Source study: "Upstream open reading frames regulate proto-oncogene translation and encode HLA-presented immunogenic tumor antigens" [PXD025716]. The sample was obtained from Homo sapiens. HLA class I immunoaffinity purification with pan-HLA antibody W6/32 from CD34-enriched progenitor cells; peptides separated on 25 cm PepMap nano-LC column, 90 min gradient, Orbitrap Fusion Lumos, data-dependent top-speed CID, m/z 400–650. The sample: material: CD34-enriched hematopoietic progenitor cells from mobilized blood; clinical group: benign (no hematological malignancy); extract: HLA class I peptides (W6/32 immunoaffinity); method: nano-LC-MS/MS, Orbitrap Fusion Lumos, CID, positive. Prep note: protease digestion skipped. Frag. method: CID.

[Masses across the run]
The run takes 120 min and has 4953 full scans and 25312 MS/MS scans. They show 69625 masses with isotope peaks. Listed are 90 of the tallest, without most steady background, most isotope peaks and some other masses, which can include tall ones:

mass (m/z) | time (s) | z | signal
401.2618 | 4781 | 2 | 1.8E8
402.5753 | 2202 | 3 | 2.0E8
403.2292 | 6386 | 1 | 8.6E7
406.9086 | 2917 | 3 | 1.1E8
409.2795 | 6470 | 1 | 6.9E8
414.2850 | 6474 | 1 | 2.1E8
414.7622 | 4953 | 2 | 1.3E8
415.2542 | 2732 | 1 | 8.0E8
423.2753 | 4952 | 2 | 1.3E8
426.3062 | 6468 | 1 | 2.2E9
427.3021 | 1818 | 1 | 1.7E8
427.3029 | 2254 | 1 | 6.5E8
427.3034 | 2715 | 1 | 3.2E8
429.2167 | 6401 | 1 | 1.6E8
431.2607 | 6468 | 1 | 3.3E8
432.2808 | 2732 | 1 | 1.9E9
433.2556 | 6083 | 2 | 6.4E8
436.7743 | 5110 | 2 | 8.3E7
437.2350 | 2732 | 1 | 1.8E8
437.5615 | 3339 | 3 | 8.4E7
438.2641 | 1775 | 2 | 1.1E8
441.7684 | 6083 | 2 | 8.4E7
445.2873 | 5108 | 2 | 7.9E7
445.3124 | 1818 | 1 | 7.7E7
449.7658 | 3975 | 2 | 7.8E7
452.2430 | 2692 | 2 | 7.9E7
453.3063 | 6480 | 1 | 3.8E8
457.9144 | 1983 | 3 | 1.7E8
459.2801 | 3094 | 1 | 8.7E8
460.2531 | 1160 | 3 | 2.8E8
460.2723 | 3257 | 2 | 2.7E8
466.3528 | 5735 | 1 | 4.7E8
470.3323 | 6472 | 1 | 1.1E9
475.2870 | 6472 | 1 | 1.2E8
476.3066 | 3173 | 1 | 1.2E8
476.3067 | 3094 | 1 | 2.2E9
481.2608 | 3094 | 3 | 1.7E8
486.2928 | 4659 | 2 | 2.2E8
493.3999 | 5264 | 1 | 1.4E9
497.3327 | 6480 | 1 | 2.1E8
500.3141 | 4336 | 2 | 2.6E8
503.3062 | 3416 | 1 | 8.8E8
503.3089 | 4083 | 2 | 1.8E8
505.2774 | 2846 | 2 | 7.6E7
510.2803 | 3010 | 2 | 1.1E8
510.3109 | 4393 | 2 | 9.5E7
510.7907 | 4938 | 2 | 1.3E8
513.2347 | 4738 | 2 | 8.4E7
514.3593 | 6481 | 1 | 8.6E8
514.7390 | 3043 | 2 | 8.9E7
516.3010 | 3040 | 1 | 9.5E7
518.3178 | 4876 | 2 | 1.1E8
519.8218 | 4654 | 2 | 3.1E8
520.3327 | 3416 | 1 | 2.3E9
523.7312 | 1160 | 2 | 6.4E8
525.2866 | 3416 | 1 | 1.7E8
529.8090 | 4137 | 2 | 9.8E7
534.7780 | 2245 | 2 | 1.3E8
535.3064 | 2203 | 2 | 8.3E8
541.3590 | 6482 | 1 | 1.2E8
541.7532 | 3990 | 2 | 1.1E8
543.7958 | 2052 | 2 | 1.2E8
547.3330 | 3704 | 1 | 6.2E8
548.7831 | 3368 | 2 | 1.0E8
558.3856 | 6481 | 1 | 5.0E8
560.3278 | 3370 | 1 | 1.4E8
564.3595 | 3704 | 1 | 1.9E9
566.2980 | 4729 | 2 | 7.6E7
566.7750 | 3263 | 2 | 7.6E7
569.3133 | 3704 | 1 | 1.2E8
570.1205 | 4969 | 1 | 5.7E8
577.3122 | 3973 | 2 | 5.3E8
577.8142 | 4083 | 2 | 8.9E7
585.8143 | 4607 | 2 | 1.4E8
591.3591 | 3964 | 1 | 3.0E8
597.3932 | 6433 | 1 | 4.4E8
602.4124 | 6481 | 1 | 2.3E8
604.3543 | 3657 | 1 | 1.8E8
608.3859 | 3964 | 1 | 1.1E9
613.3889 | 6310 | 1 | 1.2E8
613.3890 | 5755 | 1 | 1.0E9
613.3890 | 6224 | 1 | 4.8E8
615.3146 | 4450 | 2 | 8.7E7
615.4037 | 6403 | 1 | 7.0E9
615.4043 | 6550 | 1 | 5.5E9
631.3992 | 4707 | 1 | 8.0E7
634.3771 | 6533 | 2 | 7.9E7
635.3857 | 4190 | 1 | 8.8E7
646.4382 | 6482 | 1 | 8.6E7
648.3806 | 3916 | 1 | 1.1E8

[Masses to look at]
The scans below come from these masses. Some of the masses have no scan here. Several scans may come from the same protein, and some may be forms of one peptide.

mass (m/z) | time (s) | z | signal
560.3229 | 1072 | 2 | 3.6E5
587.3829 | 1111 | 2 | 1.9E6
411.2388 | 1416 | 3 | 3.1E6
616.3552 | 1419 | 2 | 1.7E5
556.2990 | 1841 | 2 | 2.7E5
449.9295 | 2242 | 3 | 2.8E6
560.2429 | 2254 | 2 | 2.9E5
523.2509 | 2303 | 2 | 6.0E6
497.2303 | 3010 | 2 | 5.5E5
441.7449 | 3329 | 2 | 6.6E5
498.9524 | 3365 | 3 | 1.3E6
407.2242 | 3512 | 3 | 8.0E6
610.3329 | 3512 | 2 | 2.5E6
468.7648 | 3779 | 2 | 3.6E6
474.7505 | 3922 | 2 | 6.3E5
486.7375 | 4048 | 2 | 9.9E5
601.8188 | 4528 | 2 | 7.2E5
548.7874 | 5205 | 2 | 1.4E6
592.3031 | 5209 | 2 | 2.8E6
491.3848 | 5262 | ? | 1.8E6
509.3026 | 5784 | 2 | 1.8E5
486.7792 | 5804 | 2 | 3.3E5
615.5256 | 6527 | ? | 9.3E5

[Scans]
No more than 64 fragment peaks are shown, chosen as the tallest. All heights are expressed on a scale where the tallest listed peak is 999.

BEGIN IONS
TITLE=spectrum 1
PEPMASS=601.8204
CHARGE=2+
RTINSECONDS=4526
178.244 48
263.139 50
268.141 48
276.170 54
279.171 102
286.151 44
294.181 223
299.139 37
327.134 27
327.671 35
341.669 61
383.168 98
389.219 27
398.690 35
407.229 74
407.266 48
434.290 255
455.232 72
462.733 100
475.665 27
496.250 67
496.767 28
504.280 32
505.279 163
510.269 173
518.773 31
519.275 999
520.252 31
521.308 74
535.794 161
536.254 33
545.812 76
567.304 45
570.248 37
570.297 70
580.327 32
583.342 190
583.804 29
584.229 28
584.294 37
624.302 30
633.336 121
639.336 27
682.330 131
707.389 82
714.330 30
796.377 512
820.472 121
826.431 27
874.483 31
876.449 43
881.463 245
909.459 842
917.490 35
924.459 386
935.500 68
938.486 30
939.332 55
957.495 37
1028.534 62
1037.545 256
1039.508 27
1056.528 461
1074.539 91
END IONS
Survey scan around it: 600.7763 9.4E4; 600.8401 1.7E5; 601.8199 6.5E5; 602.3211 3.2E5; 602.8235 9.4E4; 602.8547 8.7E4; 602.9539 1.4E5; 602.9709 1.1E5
Possible peptides:
  [Gln->pyro-Glu]-QRDLWNIFK - 99%
From: L-selectin (SELL, P14151)
Labelled peaks: b7 = 909.459, b6 = 796.377, b8 = 1056.528, a7 = 881.463, y2 = 294.181, b5 = 682.330, y6 = 820.472, b3 = 383.168, y5 = 707.389, y4 = 521.308, b7²⁺ = 455.232, y7 = 935.500, b4 = 496.250, a8 = 1028.534, b5²⁺ = 341.669, y2-H2O = 276.170, y3 = 407.266, b2 = 268.141, b6²⁺ = 398.690, y7-H2O = 917.490, y4-NH3 = 504.280, b8-NH3²⁺ = 520.252, b8-NH3 = 1039.508

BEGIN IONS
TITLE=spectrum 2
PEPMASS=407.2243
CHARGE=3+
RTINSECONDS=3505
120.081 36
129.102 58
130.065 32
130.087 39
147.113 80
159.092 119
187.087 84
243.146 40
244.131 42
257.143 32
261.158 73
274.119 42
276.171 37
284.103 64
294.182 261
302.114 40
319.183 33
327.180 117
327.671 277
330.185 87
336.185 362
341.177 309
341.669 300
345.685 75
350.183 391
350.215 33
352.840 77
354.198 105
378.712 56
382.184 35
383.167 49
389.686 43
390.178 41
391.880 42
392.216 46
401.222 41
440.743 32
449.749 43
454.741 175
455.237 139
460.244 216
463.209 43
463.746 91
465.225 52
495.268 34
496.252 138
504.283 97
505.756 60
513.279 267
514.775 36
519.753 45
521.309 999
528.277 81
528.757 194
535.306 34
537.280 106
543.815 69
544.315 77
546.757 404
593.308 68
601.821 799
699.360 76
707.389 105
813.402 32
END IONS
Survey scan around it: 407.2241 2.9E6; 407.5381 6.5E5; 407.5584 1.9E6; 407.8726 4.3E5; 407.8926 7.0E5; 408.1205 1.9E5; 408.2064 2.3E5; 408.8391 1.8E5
Compared with scan 1, this peptide measures about 17.02 Da heavier. Shared peaks include that scan's y2, y4 and y5. Moved by the same mass, divided by the ion's charge: that scan's b4 to 513.279, b5 to 699.360, b5²⁺ to 350.183, b6 to 813.402, b7²⁺ to 463.746.
Possible peptides:
  QRDLWNIFK - 99%
From: L-selectin (SELL, P14151)
Labelled peaks: y4 = 521.309, b5²⁺ = 350.183, b5-H2O²⁺ = 341.177, b5-NH3²⁺ = 341.669, b4 = 513.279, y2 = 294.182, b7-H2O²⁺ = 454.741, b7-NH3²⁺ = 455.237, b4-NH3 = 496.252, immonium W = 159.092, b8²⁺ = 537.280, y5 = 707.389, y5²⁺ = 354.198, y4-NH3 = 504.283, b7²⁺ = 463.746, b8-H2O²⁺ = 528.277, y1 = 147.113, b5 = 699.360, y5-NH3²⁺ = 345.685, y4²⁺ = 261.158, y1-H2O = 129.102, b3-NH3 = 383.167, precursor-H2O³⁺ = 401.222, y1-NH3 = 130.087, y2-H2O = 276.171, immonium F = 120.081, b3-H2O = 382.184, b4-H2O = 495.268, b4²⁺ = 257.143, b6 = 813.402

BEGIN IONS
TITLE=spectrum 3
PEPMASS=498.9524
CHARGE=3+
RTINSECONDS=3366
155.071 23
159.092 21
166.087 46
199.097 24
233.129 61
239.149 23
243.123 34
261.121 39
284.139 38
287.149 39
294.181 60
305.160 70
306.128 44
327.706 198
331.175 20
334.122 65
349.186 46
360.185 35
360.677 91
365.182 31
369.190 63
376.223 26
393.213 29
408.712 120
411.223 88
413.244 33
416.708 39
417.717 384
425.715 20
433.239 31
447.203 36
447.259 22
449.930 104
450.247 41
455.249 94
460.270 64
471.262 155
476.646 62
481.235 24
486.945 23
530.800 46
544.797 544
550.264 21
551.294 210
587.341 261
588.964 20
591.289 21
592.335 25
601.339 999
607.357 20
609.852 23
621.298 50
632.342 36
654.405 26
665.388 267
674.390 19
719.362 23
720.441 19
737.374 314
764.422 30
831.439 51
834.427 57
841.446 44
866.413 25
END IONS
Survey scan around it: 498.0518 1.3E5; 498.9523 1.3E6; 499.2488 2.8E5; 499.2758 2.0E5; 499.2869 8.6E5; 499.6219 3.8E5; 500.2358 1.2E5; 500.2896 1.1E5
Possible peptides:
  RRILDSAEFIKF - 90%
From: General transcription factor II-I (GTF2I, P78347)
Labelled peaks: b10²⁺ = 601.339, b9²⁺ = 544.797, b11²⁺ = 665.388, b5²⁺ = 327.706, b8²⁺ = 471.262, y2 = 294.181, y1 = 166.087, y7 = 841.446, b5 = 654.405, b10-H2O²⁺ = 592.335

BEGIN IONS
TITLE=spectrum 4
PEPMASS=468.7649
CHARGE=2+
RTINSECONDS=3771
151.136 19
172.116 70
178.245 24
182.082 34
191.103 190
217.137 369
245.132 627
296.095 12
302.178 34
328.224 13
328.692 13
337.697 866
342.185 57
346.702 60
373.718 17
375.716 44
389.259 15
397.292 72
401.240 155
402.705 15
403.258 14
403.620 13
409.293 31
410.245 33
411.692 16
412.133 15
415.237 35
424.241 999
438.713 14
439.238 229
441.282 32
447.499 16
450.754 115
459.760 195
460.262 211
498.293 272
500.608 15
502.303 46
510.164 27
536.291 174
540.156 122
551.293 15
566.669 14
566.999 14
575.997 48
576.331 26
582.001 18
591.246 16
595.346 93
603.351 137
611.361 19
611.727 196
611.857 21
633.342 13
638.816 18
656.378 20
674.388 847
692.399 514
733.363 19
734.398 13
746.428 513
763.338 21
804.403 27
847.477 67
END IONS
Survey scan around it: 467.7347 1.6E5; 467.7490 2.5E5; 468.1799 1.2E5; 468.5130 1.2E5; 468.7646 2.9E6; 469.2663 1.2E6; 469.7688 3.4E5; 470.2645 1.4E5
Possible peptides:
  MLPPPPLTA - 99%
From: DNA ligase 1 (LIG1, P18858)
Labelled peaks: y7-H2O = 674.388, b2 = 245.132, y7 = 692.399, b7 = 746.428, a2 = 217.137, y5 = 498.293, b4 = 439.238, precursor-H2O²⁺ M+1 = 460.262, precursor-H2O²⁺ = 459.760, y2 = 191.103, b5 = 536.291, y4 = 401.240, int PPPPLT = 603.351, y6 = 595.346, b8 = 847.477, b3 = 342.185, int PPPPL = 502.303, b6 = 633.342

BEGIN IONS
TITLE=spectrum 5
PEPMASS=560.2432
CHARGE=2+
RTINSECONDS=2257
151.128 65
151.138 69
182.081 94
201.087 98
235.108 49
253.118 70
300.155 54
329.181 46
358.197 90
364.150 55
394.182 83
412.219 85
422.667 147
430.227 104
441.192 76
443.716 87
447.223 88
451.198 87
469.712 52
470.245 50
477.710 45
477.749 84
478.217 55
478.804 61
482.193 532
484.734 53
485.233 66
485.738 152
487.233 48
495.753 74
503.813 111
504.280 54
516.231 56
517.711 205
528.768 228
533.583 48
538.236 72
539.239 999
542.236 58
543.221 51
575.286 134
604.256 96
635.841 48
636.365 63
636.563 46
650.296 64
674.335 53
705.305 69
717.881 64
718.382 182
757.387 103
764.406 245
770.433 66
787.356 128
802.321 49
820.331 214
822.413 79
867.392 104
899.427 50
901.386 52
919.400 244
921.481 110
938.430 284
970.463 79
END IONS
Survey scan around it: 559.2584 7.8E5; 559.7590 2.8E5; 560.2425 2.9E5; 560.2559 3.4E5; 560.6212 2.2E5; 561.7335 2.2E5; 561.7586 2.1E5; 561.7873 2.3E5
Possible peptides:
  AEVDTYCRY - 99%
From: HLA class II histocompatibility antigen, DR beta 4 chain (HLA-DRB4, P13762)
Labelled peaks: y7 = 919.400, y6 = 820.331, b2 = 201.087, y4 = 604.256, y1 = 182.081, y7-H2O²⁺ = 451.198, y3 = 441.192, y5 = 705.305, b5 = 516.231, b3 = 300.155, y7-H2O = 901.386, y6-H2O = 802.321

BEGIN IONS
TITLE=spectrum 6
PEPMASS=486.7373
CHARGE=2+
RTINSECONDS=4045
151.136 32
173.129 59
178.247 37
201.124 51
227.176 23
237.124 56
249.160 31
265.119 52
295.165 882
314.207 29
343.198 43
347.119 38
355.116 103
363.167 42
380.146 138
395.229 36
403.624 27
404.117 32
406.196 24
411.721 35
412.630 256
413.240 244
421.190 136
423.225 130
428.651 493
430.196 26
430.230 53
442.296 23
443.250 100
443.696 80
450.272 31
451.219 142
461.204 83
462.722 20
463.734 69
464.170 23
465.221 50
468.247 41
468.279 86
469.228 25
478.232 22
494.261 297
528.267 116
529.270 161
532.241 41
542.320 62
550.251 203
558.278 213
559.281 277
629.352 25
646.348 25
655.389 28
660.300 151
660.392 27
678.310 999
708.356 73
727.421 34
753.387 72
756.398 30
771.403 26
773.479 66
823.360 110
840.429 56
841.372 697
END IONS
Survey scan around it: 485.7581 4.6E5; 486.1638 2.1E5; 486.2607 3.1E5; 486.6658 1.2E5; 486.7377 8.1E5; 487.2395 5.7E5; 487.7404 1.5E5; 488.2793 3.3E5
Possible peptides:
  TYDVAQYI - 99%
From: Ras association domain-containing protein 2 (RASSF2, P50749)
Labelled peaks: b6 = 678.310, y2 = 295.165, b7 = 841.372, y4 = 494.261, b5 = 550.251, b6-H2O = 660.300, b3 = 380.146, y3 = 423.225, b7-H2O = 823.360, b4-H2O = 461.204, y6 = 708.356, a2 = 237.124, b2 = 265.119, int AQY = 363.167, b5-H2O = 532.241, y3-NH3 = 406.196
Apparently also in the isolation window: SILEDPPSI/2 at m/z 485.76, with b2 = 201.124, b3 = 314.207, y4 = 413.240, b4 = 443.250, y5 = 528.267, b5 = 558.278

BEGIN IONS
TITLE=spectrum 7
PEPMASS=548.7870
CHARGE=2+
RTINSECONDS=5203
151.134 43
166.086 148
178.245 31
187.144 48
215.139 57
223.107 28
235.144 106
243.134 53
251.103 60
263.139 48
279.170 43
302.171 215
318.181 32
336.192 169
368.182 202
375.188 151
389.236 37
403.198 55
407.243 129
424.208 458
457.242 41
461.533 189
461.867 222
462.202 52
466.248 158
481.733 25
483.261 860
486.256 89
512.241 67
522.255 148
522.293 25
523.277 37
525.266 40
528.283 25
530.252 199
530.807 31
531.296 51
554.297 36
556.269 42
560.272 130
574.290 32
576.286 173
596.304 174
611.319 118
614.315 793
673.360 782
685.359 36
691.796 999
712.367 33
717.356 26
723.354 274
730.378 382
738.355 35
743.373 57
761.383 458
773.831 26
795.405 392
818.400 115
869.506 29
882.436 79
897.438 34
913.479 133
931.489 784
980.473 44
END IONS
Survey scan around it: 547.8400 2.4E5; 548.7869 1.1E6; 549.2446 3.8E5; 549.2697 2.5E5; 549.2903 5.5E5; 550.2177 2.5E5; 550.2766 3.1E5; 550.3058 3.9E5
Possible peptides:
  TISPSGAFGLF - 99%
From: AP-3 complex subunit beta-1 (AP3B1, O00203)
Labelled peaks: y4 = 483.261, b7 = 614.315, b10 = 931.489, b8 = 761.383, y8 = 795.405, b3 = 302.171, b7-H2O = 596.304, y3 = 336.192, y1 = 166.086, b10-H2O = 913.479, y6 = 611.319, b9 = 818.400, b5 = 486.256, y9 = 882.436, b8-H2O = 743.373, b2 = 215.139, a2 = 187.144, y2 = 279.170, b6-H2O = 525.266, y5 = 554.297, y3-H2O = 318.181
Apparently also in the isolation window: SLPDFGISYV/2 at m/z 549.28, with y3 = 368.182, b5 = 560.272, y6 = 685.359, b7 = 730.378, y8 = 897.438, b9 = 980.473

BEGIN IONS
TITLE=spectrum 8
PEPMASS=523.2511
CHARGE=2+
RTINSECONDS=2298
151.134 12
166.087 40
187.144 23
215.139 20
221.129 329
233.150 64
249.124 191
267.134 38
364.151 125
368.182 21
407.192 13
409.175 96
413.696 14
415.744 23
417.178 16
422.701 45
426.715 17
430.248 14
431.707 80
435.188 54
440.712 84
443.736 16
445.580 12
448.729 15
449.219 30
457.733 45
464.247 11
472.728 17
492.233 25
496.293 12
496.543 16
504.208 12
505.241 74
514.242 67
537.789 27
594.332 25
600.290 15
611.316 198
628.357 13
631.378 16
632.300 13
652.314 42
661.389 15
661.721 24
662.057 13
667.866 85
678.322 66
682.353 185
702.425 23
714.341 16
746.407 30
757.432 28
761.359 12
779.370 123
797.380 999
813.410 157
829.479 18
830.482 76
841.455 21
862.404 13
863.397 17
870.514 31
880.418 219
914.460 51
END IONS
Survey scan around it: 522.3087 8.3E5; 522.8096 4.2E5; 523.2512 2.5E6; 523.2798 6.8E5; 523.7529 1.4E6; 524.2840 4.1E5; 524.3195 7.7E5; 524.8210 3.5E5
Possible peptides:
  TFDASRTTF - 99%
From: Protein numb homolog (NUMB, P49757)
Labelled peaks: y7 = 797.380, a2 = 221.129, b8 = 880.418, y5 = 611.316, b2 = 249.124, y6 = 682.353, b3 = 364.151, b7 = 779.370, b8²⁺ = 440.712, b8-H2O²⁺ = 431.707, precursor-H2O²⁺ = 514.242, b6 = 678.322, b4 = 435.188, y1 = 166.087, y2 = 267.134, y3 = 368.182, b8-NH3 = 863.397, y8²⁺ = 472.728, b4-H2O = 417.178, b8-H2O = 862.404, a4 = 407.192, b5-H2O = 504.208, b7-H2O = 761.359
Apparently also in the isolation window: GEIDGNKVTL/2 at m/z 523.28, with y2 = 233.150, y6 = 631.378, b7 = 714.341, y7 = 746.407, b8 = 813.410, b9 = 914.460

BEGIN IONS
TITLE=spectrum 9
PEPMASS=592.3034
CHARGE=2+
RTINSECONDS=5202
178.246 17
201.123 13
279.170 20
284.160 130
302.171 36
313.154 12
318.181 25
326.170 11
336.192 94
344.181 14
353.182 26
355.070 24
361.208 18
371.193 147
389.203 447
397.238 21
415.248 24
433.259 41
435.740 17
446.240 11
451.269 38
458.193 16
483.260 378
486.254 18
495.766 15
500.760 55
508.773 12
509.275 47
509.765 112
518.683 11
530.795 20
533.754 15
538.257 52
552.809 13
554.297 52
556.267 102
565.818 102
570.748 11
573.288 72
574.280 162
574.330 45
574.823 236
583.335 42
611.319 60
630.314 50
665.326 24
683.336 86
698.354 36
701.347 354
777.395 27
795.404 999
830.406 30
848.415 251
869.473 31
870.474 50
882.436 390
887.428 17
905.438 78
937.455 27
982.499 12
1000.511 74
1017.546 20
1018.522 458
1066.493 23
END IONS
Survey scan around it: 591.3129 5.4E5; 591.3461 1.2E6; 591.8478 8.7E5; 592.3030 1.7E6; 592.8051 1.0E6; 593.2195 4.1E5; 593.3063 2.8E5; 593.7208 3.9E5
Relative to scan 7, the neutral mass is about 87.03 Da heavier. The peaks in common include scan 7's y2, y3, y4, y5, y6, y8 and y9. Moved by the same mass: scan 7's b2 to 302.171 (b3 here), b3 to 389.203 (b4 here), b5 to 573.288 (b6 here), b7 to 701.347 (b8 here), b8 to 848.415 (b9 here).
Possible peptides:
  STISPSGAFGLF - 99%
From: AP-3 complex subunit beta-1 (AP3B1, O00203)
Labelled peaks: y8 = 795.404, b11 = 1018.522, b4 = 389.203, y9 = 882.436, y4 = 483.260, b8 = 701.347, b9 = 848.415, b4-H2O = 371.193, b3-H2O = 284.160, y3 = 336.192, b8-H2O = 683.336, b10 = 905.438, b11-H2O = 1000.511, b6 = 573.288, y6 = 611.319, y5 = 554.297, b7 = 630.314, b3 = 302.171, y7 = 698.354, b9-H2O = 830.406, y8-H2O = 777.395, y3-H2O = 318.181, y2 = 279.170, b5 = 486.254, a4 = 361.208, b10-H2O = 887.428, int IS = 201.123

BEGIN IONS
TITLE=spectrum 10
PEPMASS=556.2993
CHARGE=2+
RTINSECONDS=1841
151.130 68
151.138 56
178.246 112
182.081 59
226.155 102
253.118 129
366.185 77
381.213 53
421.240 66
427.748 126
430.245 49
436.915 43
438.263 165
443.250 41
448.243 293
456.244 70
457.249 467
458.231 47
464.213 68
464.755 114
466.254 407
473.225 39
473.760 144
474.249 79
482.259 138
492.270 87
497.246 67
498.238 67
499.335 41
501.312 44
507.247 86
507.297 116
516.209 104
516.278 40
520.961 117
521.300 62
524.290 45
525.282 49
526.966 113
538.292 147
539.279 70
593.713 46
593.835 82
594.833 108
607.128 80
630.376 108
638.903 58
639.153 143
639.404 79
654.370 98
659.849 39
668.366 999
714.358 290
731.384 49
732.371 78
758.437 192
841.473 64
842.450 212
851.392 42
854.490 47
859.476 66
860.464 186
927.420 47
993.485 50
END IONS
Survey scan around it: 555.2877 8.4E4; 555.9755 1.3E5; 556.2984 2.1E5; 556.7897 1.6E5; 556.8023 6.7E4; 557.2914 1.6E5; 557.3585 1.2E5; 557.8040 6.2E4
Possible peptides:
  KRTLMQTSF - 99%
From: Unhealthy ribosome biogenesis protein 2 homolog (URB2, Q14146)
Labelled peaks: b7-NH3 = 842.450, b6 = 758.437, b8²⁺ = 473.760, y2 = 253.118, b8-H2O²⁺ = 464.755, b5 = 630.376, y4-H2O = 464.213, b7-H2O²⁺ = 421.240, b7 = 859.476, b7-H2O = 841.473, b7²⁺ = 430.245, b4 = 499.335

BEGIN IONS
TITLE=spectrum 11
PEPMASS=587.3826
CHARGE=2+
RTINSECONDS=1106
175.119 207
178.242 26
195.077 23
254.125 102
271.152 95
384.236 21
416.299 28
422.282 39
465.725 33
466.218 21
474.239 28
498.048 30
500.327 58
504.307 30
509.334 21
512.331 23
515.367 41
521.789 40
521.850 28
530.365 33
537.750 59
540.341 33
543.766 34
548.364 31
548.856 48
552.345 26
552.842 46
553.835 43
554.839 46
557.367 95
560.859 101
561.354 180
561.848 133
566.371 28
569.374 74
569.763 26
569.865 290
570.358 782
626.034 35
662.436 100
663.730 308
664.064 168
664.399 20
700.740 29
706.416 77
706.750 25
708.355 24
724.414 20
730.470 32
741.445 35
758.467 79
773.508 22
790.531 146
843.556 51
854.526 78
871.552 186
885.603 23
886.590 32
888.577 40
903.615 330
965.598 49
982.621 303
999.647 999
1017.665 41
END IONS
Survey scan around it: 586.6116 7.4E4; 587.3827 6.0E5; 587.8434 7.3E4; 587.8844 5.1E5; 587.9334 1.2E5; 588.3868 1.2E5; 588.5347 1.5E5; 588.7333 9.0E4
Possible peptides:
  NRIKFVIKR - 99%
From: General transcription factor II-I (GTF2I, P78347)
Labelled peaks: b8 = 999.647, y7 = 903.615, b8-NH3 = 982.621, y1 = 175.119, b7 = 871.552, y6 = 790.531, b2-NH3 = 254.125, y5 = 662.436, b2 = 271.152, b6 = 758.467, b7-NH3 = 854.526, b8²⁺ = 500.327, a7 = 843.556, y4 = 515.367, b6-NH3 = 741.445, y8²⁺ = 530.365, y7-NH3 = 886.590, a6 = 730.470, y3 = 416.299, y8-NH3²⁺ = 521.850, b4 = 512.331, y6-NH3 = 773.508, b3 = 384.236

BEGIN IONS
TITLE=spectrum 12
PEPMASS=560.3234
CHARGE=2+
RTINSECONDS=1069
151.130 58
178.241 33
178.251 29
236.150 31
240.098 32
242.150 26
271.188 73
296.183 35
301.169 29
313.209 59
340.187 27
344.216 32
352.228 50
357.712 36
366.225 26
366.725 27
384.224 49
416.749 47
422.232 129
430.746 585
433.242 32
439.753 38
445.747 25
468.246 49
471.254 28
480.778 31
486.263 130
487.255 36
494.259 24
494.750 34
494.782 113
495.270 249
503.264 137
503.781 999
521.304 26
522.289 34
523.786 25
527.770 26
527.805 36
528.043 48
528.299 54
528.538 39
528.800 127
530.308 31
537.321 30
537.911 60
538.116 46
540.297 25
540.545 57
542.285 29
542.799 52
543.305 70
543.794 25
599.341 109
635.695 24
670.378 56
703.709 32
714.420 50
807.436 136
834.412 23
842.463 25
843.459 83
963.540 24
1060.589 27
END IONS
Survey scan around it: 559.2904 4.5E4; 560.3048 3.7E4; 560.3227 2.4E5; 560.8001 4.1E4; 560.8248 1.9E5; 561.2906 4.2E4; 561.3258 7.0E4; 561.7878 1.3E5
Possible peptides:
  RRHAPIEQL - 85%
  RRHAPLEQL - 10%
From: Protein numb homolog (NUMB, P49757) (or a close relative)
Labelled peaks (first sequence): b7²⁺ = 430.746, y7 = 807.436, b8-NH3²⁺ = 486.263, b7-NH3²⁺ = 422.232, y5 = 599.341, b7-NH3 = 843.459, b2 = 313.209, y6 = 670.378, b6-NH3 = 714.420, int PIEQ = 468.246, b6-NH3²⁺ = 357.712, b2-NH3 = 296.183, b3-NH3 = 433.242, b5-NH3²⁺ = 301.169, int PIE = 340.187, y2-H2O = 242.150, b4 = 521.304, b6²⁺ = 366.225, y8 = 963.540

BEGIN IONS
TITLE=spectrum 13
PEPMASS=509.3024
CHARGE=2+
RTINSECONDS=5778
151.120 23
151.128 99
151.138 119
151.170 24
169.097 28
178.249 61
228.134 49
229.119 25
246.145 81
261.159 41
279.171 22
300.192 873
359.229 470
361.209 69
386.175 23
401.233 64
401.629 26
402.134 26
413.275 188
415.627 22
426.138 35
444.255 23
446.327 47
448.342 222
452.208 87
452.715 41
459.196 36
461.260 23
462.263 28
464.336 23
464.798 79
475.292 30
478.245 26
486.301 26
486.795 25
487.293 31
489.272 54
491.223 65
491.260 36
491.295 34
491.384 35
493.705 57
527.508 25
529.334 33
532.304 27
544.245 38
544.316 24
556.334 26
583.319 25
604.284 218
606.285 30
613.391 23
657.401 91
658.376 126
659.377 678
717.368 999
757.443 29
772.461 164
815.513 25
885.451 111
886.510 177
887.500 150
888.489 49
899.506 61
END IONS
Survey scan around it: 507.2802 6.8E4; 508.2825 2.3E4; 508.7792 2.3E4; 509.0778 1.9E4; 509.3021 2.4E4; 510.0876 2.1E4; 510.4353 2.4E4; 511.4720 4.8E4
Possible peptides:
  FIVEGLLNI - 99%
From: Ras association domain-containing protein 2 (RASSF2, P50749)
Labelled peaks: b6 = 659.377, y3 = 359.229, b8 = 886.510, b7 = 772.461, y6 = 658.376, y2 = 246.145, b4 = 489.272, y2-H2O = 228.134, b2 = 261.159, y5 = 529.334, y7 = 757.443, y2-NH3 = 229.119

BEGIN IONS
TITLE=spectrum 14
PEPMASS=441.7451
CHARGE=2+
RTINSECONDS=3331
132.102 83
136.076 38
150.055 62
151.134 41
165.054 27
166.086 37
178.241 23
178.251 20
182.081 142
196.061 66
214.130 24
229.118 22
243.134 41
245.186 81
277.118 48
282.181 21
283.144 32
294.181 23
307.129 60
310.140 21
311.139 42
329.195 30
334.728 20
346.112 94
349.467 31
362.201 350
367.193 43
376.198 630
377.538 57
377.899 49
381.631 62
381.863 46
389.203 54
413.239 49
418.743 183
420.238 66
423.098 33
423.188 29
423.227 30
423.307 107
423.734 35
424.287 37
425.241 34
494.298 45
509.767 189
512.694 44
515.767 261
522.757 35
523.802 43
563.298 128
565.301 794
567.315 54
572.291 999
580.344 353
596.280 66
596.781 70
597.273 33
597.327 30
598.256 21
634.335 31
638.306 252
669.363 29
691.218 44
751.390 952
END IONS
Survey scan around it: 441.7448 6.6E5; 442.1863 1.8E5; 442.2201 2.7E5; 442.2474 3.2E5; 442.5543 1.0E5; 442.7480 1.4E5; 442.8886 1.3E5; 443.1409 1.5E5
Possible peptides:
  GRYGGFLL - 85%
From: DNA ligase 1 (LIG1, P18858)
Labelled peaks: b7 = 751.390, b7²⁺ = 376.198, b6 = 638.306, y1 = 132.102, y2 = 245.186, y7²⁺ = 413.239, b7-H2O²⁺ = 367.193, immonium Y = 136.076, y6 = 669.363, b2 = 214.130

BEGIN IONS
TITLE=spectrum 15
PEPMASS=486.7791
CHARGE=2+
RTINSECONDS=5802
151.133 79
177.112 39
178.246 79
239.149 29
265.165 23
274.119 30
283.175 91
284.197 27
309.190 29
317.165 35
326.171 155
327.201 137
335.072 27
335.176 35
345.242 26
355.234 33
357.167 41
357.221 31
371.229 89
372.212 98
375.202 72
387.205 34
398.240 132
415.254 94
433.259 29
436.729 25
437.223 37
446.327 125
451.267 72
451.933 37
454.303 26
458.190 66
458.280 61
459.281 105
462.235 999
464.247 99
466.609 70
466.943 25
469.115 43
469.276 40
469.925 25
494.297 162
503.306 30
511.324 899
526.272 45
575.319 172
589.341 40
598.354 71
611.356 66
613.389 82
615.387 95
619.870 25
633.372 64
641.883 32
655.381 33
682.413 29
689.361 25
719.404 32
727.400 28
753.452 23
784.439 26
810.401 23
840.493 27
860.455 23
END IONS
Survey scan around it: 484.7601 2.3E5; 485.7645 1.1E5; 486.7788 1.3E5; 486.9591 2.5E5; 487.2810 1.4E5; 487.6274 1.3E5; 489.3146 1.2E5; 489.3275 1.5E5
Possible peptides:
  GLLNISWGL - 99%
From: Ras association domain-containing protein 2 (RASSF2, P50749)
Labelled peaks: y4 = 462.235, b5 = 511.324, y5 = 575.319, b5-NH3 = 494.297, b4 = 398.240, y3 = 375.202, b6 = 598.354, int ISW = 387.205, int SW = 274.119, b3 = 284.197, int LLNI = 454.303, b7 = 784.439, y6 = 689.361

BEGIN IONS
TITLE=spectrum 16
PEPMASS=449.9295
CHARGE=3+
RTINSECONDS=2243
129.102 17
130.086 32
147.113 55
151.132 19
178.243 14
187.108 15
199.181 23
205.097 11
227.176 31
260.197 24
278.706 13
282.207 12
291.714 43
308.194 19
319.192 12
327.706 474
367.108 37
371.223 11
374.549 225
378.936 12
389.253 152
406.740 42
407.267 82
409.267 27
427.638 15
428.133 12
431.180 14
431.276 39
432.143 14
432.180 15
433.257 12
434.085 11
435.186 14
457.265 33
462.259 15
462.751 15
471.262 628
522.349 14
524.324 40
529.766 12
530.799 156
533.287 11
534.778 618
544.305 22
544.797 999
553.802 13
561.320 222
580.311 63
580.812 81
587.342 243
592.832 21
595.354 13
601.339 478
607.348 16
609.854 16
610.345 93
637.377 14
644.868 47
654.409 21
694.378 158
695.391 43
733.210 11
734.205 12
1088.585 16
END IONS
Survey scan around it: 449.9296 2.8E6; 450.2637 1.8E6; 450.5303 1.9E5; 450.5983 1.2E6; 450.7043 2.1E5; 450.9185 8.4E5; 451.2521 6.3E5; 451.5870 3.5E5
Relative to scan 3, this peptide measures about 147.07 Da lighter. Recurring here: scan 3's b5, b5²⁺, b8²⁺, b9²⁺ and b10²⁺. Moved by the same mass: that scan's y2 to 147.113 (y1 here), y7 to 694.378 (y6 here).
Possible peptides:
  RRILDSAEFIK - 99%
From: General transcription factor II-I (GTF2I, P78347)
Labelled peaks: b9²⁺ = 544.797, b8²⁺ = 471.262, b10²⁺ = 601.339, b5²⁺ = 327.706, y10-H2O²⁺ = 587.342, y6 = 694.378, y3-H2O = 389.253, y3 = 407.267, y1 = 147.113, b7²⁺ = 406.740, y1-NH3 = 130.086, int IL = 227.176, b3-NH3 = 409.267, y2 = 260.197, int IL-CO = 199.181, b5 = 654.409, y1-H2O = 129.102, y5 = 607.348, b9 = 1088.585, b8-H2O²⁺ = 462.259, b8-NH3²⁺ = 462.751, int SAEF = 435.186, b4-NH3 = 522.349, b5-NH3 = 637.377, b5-NH3²⁺ = 319.192, b6²⁺ = 371.223

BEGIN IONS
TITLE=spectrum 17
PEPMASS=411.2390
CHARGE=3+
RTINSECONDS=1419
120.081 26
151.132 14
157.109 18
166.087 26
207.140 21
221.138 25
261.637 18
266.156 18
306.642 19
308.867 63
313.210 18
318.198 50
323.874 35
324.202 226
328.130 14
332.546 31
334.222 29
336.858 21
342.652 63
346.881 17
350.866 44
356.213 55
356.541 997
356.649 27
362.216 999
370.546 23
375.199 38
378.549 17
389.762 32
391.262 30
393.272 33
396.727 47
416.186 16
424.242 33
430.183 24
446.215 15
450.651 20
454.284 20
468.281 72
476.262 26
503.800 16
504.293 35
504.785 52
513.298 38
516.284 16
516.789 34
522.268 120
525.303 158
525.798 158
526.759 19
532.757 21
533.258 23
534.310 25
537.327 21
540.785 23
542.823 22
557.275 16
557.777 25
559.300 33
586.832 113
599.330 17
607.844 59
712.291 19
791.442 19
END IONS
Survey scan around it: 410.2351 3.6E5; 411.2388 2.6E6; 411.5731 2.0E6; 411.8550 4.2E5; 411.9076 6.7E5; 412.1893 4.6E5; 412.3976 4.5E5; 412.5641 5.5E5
Possible peptides:
  RRQLLRENF - 90%
From: DNA ligase 1 (LIG1, P18858)
Labelled peaks: b8-NH3²⁺ = 525.303, b7-NH3²⁺ = 468.281, b3-NH3 = 424.242, b5²⁺ = 334.222, immonium F = 120.081, y1 = 166.087, b3²⁺ = 221.138, b4-NH3 = 537.327, y6 = 791.442, b2 = 313.210, b2²⁺ = 157.109

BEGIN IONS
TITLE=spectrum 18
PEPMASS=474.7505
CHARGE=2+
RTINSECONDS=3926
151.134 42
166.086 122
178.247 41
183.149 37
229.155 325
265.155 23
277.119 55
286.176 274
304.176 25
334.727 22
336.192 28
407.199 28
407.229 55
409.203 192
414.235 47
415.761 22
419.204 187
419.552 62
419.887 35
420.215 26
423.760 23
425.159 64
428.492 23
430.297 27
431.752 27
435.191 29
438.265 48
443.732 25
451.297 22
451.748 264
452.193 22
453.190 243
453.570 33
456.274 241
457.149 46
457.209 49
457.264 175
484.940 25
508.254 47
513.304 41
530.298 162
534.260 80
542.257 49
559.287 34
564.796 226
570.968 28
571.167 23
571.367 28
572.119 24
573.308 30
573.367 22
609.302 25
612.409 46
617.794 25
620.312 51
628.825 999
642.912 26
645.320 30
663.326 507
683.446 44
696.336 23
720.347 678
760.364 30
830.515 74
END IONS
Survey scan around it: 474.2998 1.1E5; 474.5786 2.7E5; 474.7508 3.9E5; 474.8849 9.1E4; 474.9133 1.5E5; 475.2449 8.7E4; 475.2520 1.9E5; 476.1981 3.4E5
Possible peptides:
  RFDPFGPI - 99%
From: Proteasome inhibitor PI31 subunit (PSMF1, Q92530)
Labelled peaks: b6 = 720.347, b5 = 663.326, y2 = 229.155, y3 = 286.176, b7²⁺ = 409.203, b3 = 419.204, y5 = 530.298, y6 = 645.320, b2 = 304.176

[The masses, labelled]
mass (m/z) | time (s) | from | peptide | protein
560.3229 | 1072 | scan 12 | RRHAPIEQL | NUMB (or a close relative)
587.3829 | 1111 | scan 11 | NRIKFVIKR | GTF2I
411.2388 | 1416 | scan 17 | RRQLLRENF | LIG1
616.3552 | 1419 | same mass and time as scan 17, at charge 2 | RRQLLRENF | LIG1
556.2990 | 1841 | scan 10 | KRTLMQTSF | URB2
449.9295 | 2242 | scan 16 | RRILDSAEFIK | GTF2I
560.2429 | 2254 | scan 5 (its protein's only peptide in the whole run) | AEVDTYCRY | HLA-DRB4 (rests on one peptide)
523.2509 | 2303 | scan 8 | TFDASRTTF | NUMB
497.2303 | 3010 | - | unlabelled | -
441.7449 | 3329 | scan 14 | GRYGGFLL | LIG1
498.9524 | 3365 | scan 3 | RRILDSAEFIKF | GTF2I
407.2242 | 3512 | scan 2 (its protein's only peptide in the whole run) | QRDLWNIFK | SELL (rests on one peptide)
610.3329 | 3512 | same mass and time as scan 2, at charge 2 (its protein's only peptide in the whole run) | QRDLWNIFK | SELL (rests on one peptide)
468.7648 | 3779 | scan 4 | MLPPPPLTA | LIG1
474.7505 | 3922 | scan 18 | RFDPFGPI | PSMF1
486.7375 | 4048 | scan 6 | TYDVAQYI | RASSF2
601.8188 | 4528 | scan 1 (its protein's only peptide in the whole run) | [Gln->pyro-Glu]-QRDLWNIFK | SELL (rests on one peptide)
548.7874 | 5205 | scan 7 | TISPSGAFGLF | AP3B1
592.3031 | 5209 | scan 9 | STISPSGAFGLF | AP3B1
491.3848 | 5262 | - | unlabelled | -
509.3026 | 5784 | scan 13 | FIVEGLLNI | RASSF2
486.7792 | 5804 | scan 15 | GLLNISWGL | RASSF2
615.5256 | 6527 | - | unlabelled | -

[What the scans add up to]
- Scans 3, 11 and 16: 3 peptides of General transcription factor II-I (GTF2I, P78347). These scans cover residues 532-540 and 927-938 of its 998 residues.
- Scans 4, 14 and 17: 3 peptides of DNA ligase 1 (LIG1, P18858). These scans cover residues 393-401, 678-686 and 773-780 of its 919 residues.
- Scans 6, 13 and 15: 3 peptides of Ras association domain-containing protein 2 (RASSF2, P50749). These scans cover residues 50-62 and 269-276 of its 326 residues.
- Scans 7 and 9: 2 peptides of AP-3 complex subunit beta-1 (AP3B1, O00203). These scans cover residues 26-37 of its 1094 residues.
- Scans 8 and 12: 2 peptides of Protein numb homolog (NUMB, P49757). These scans cover residues 181-189 and 263-271 of its 651 residues. 1 of the peptides could also come from a close relative.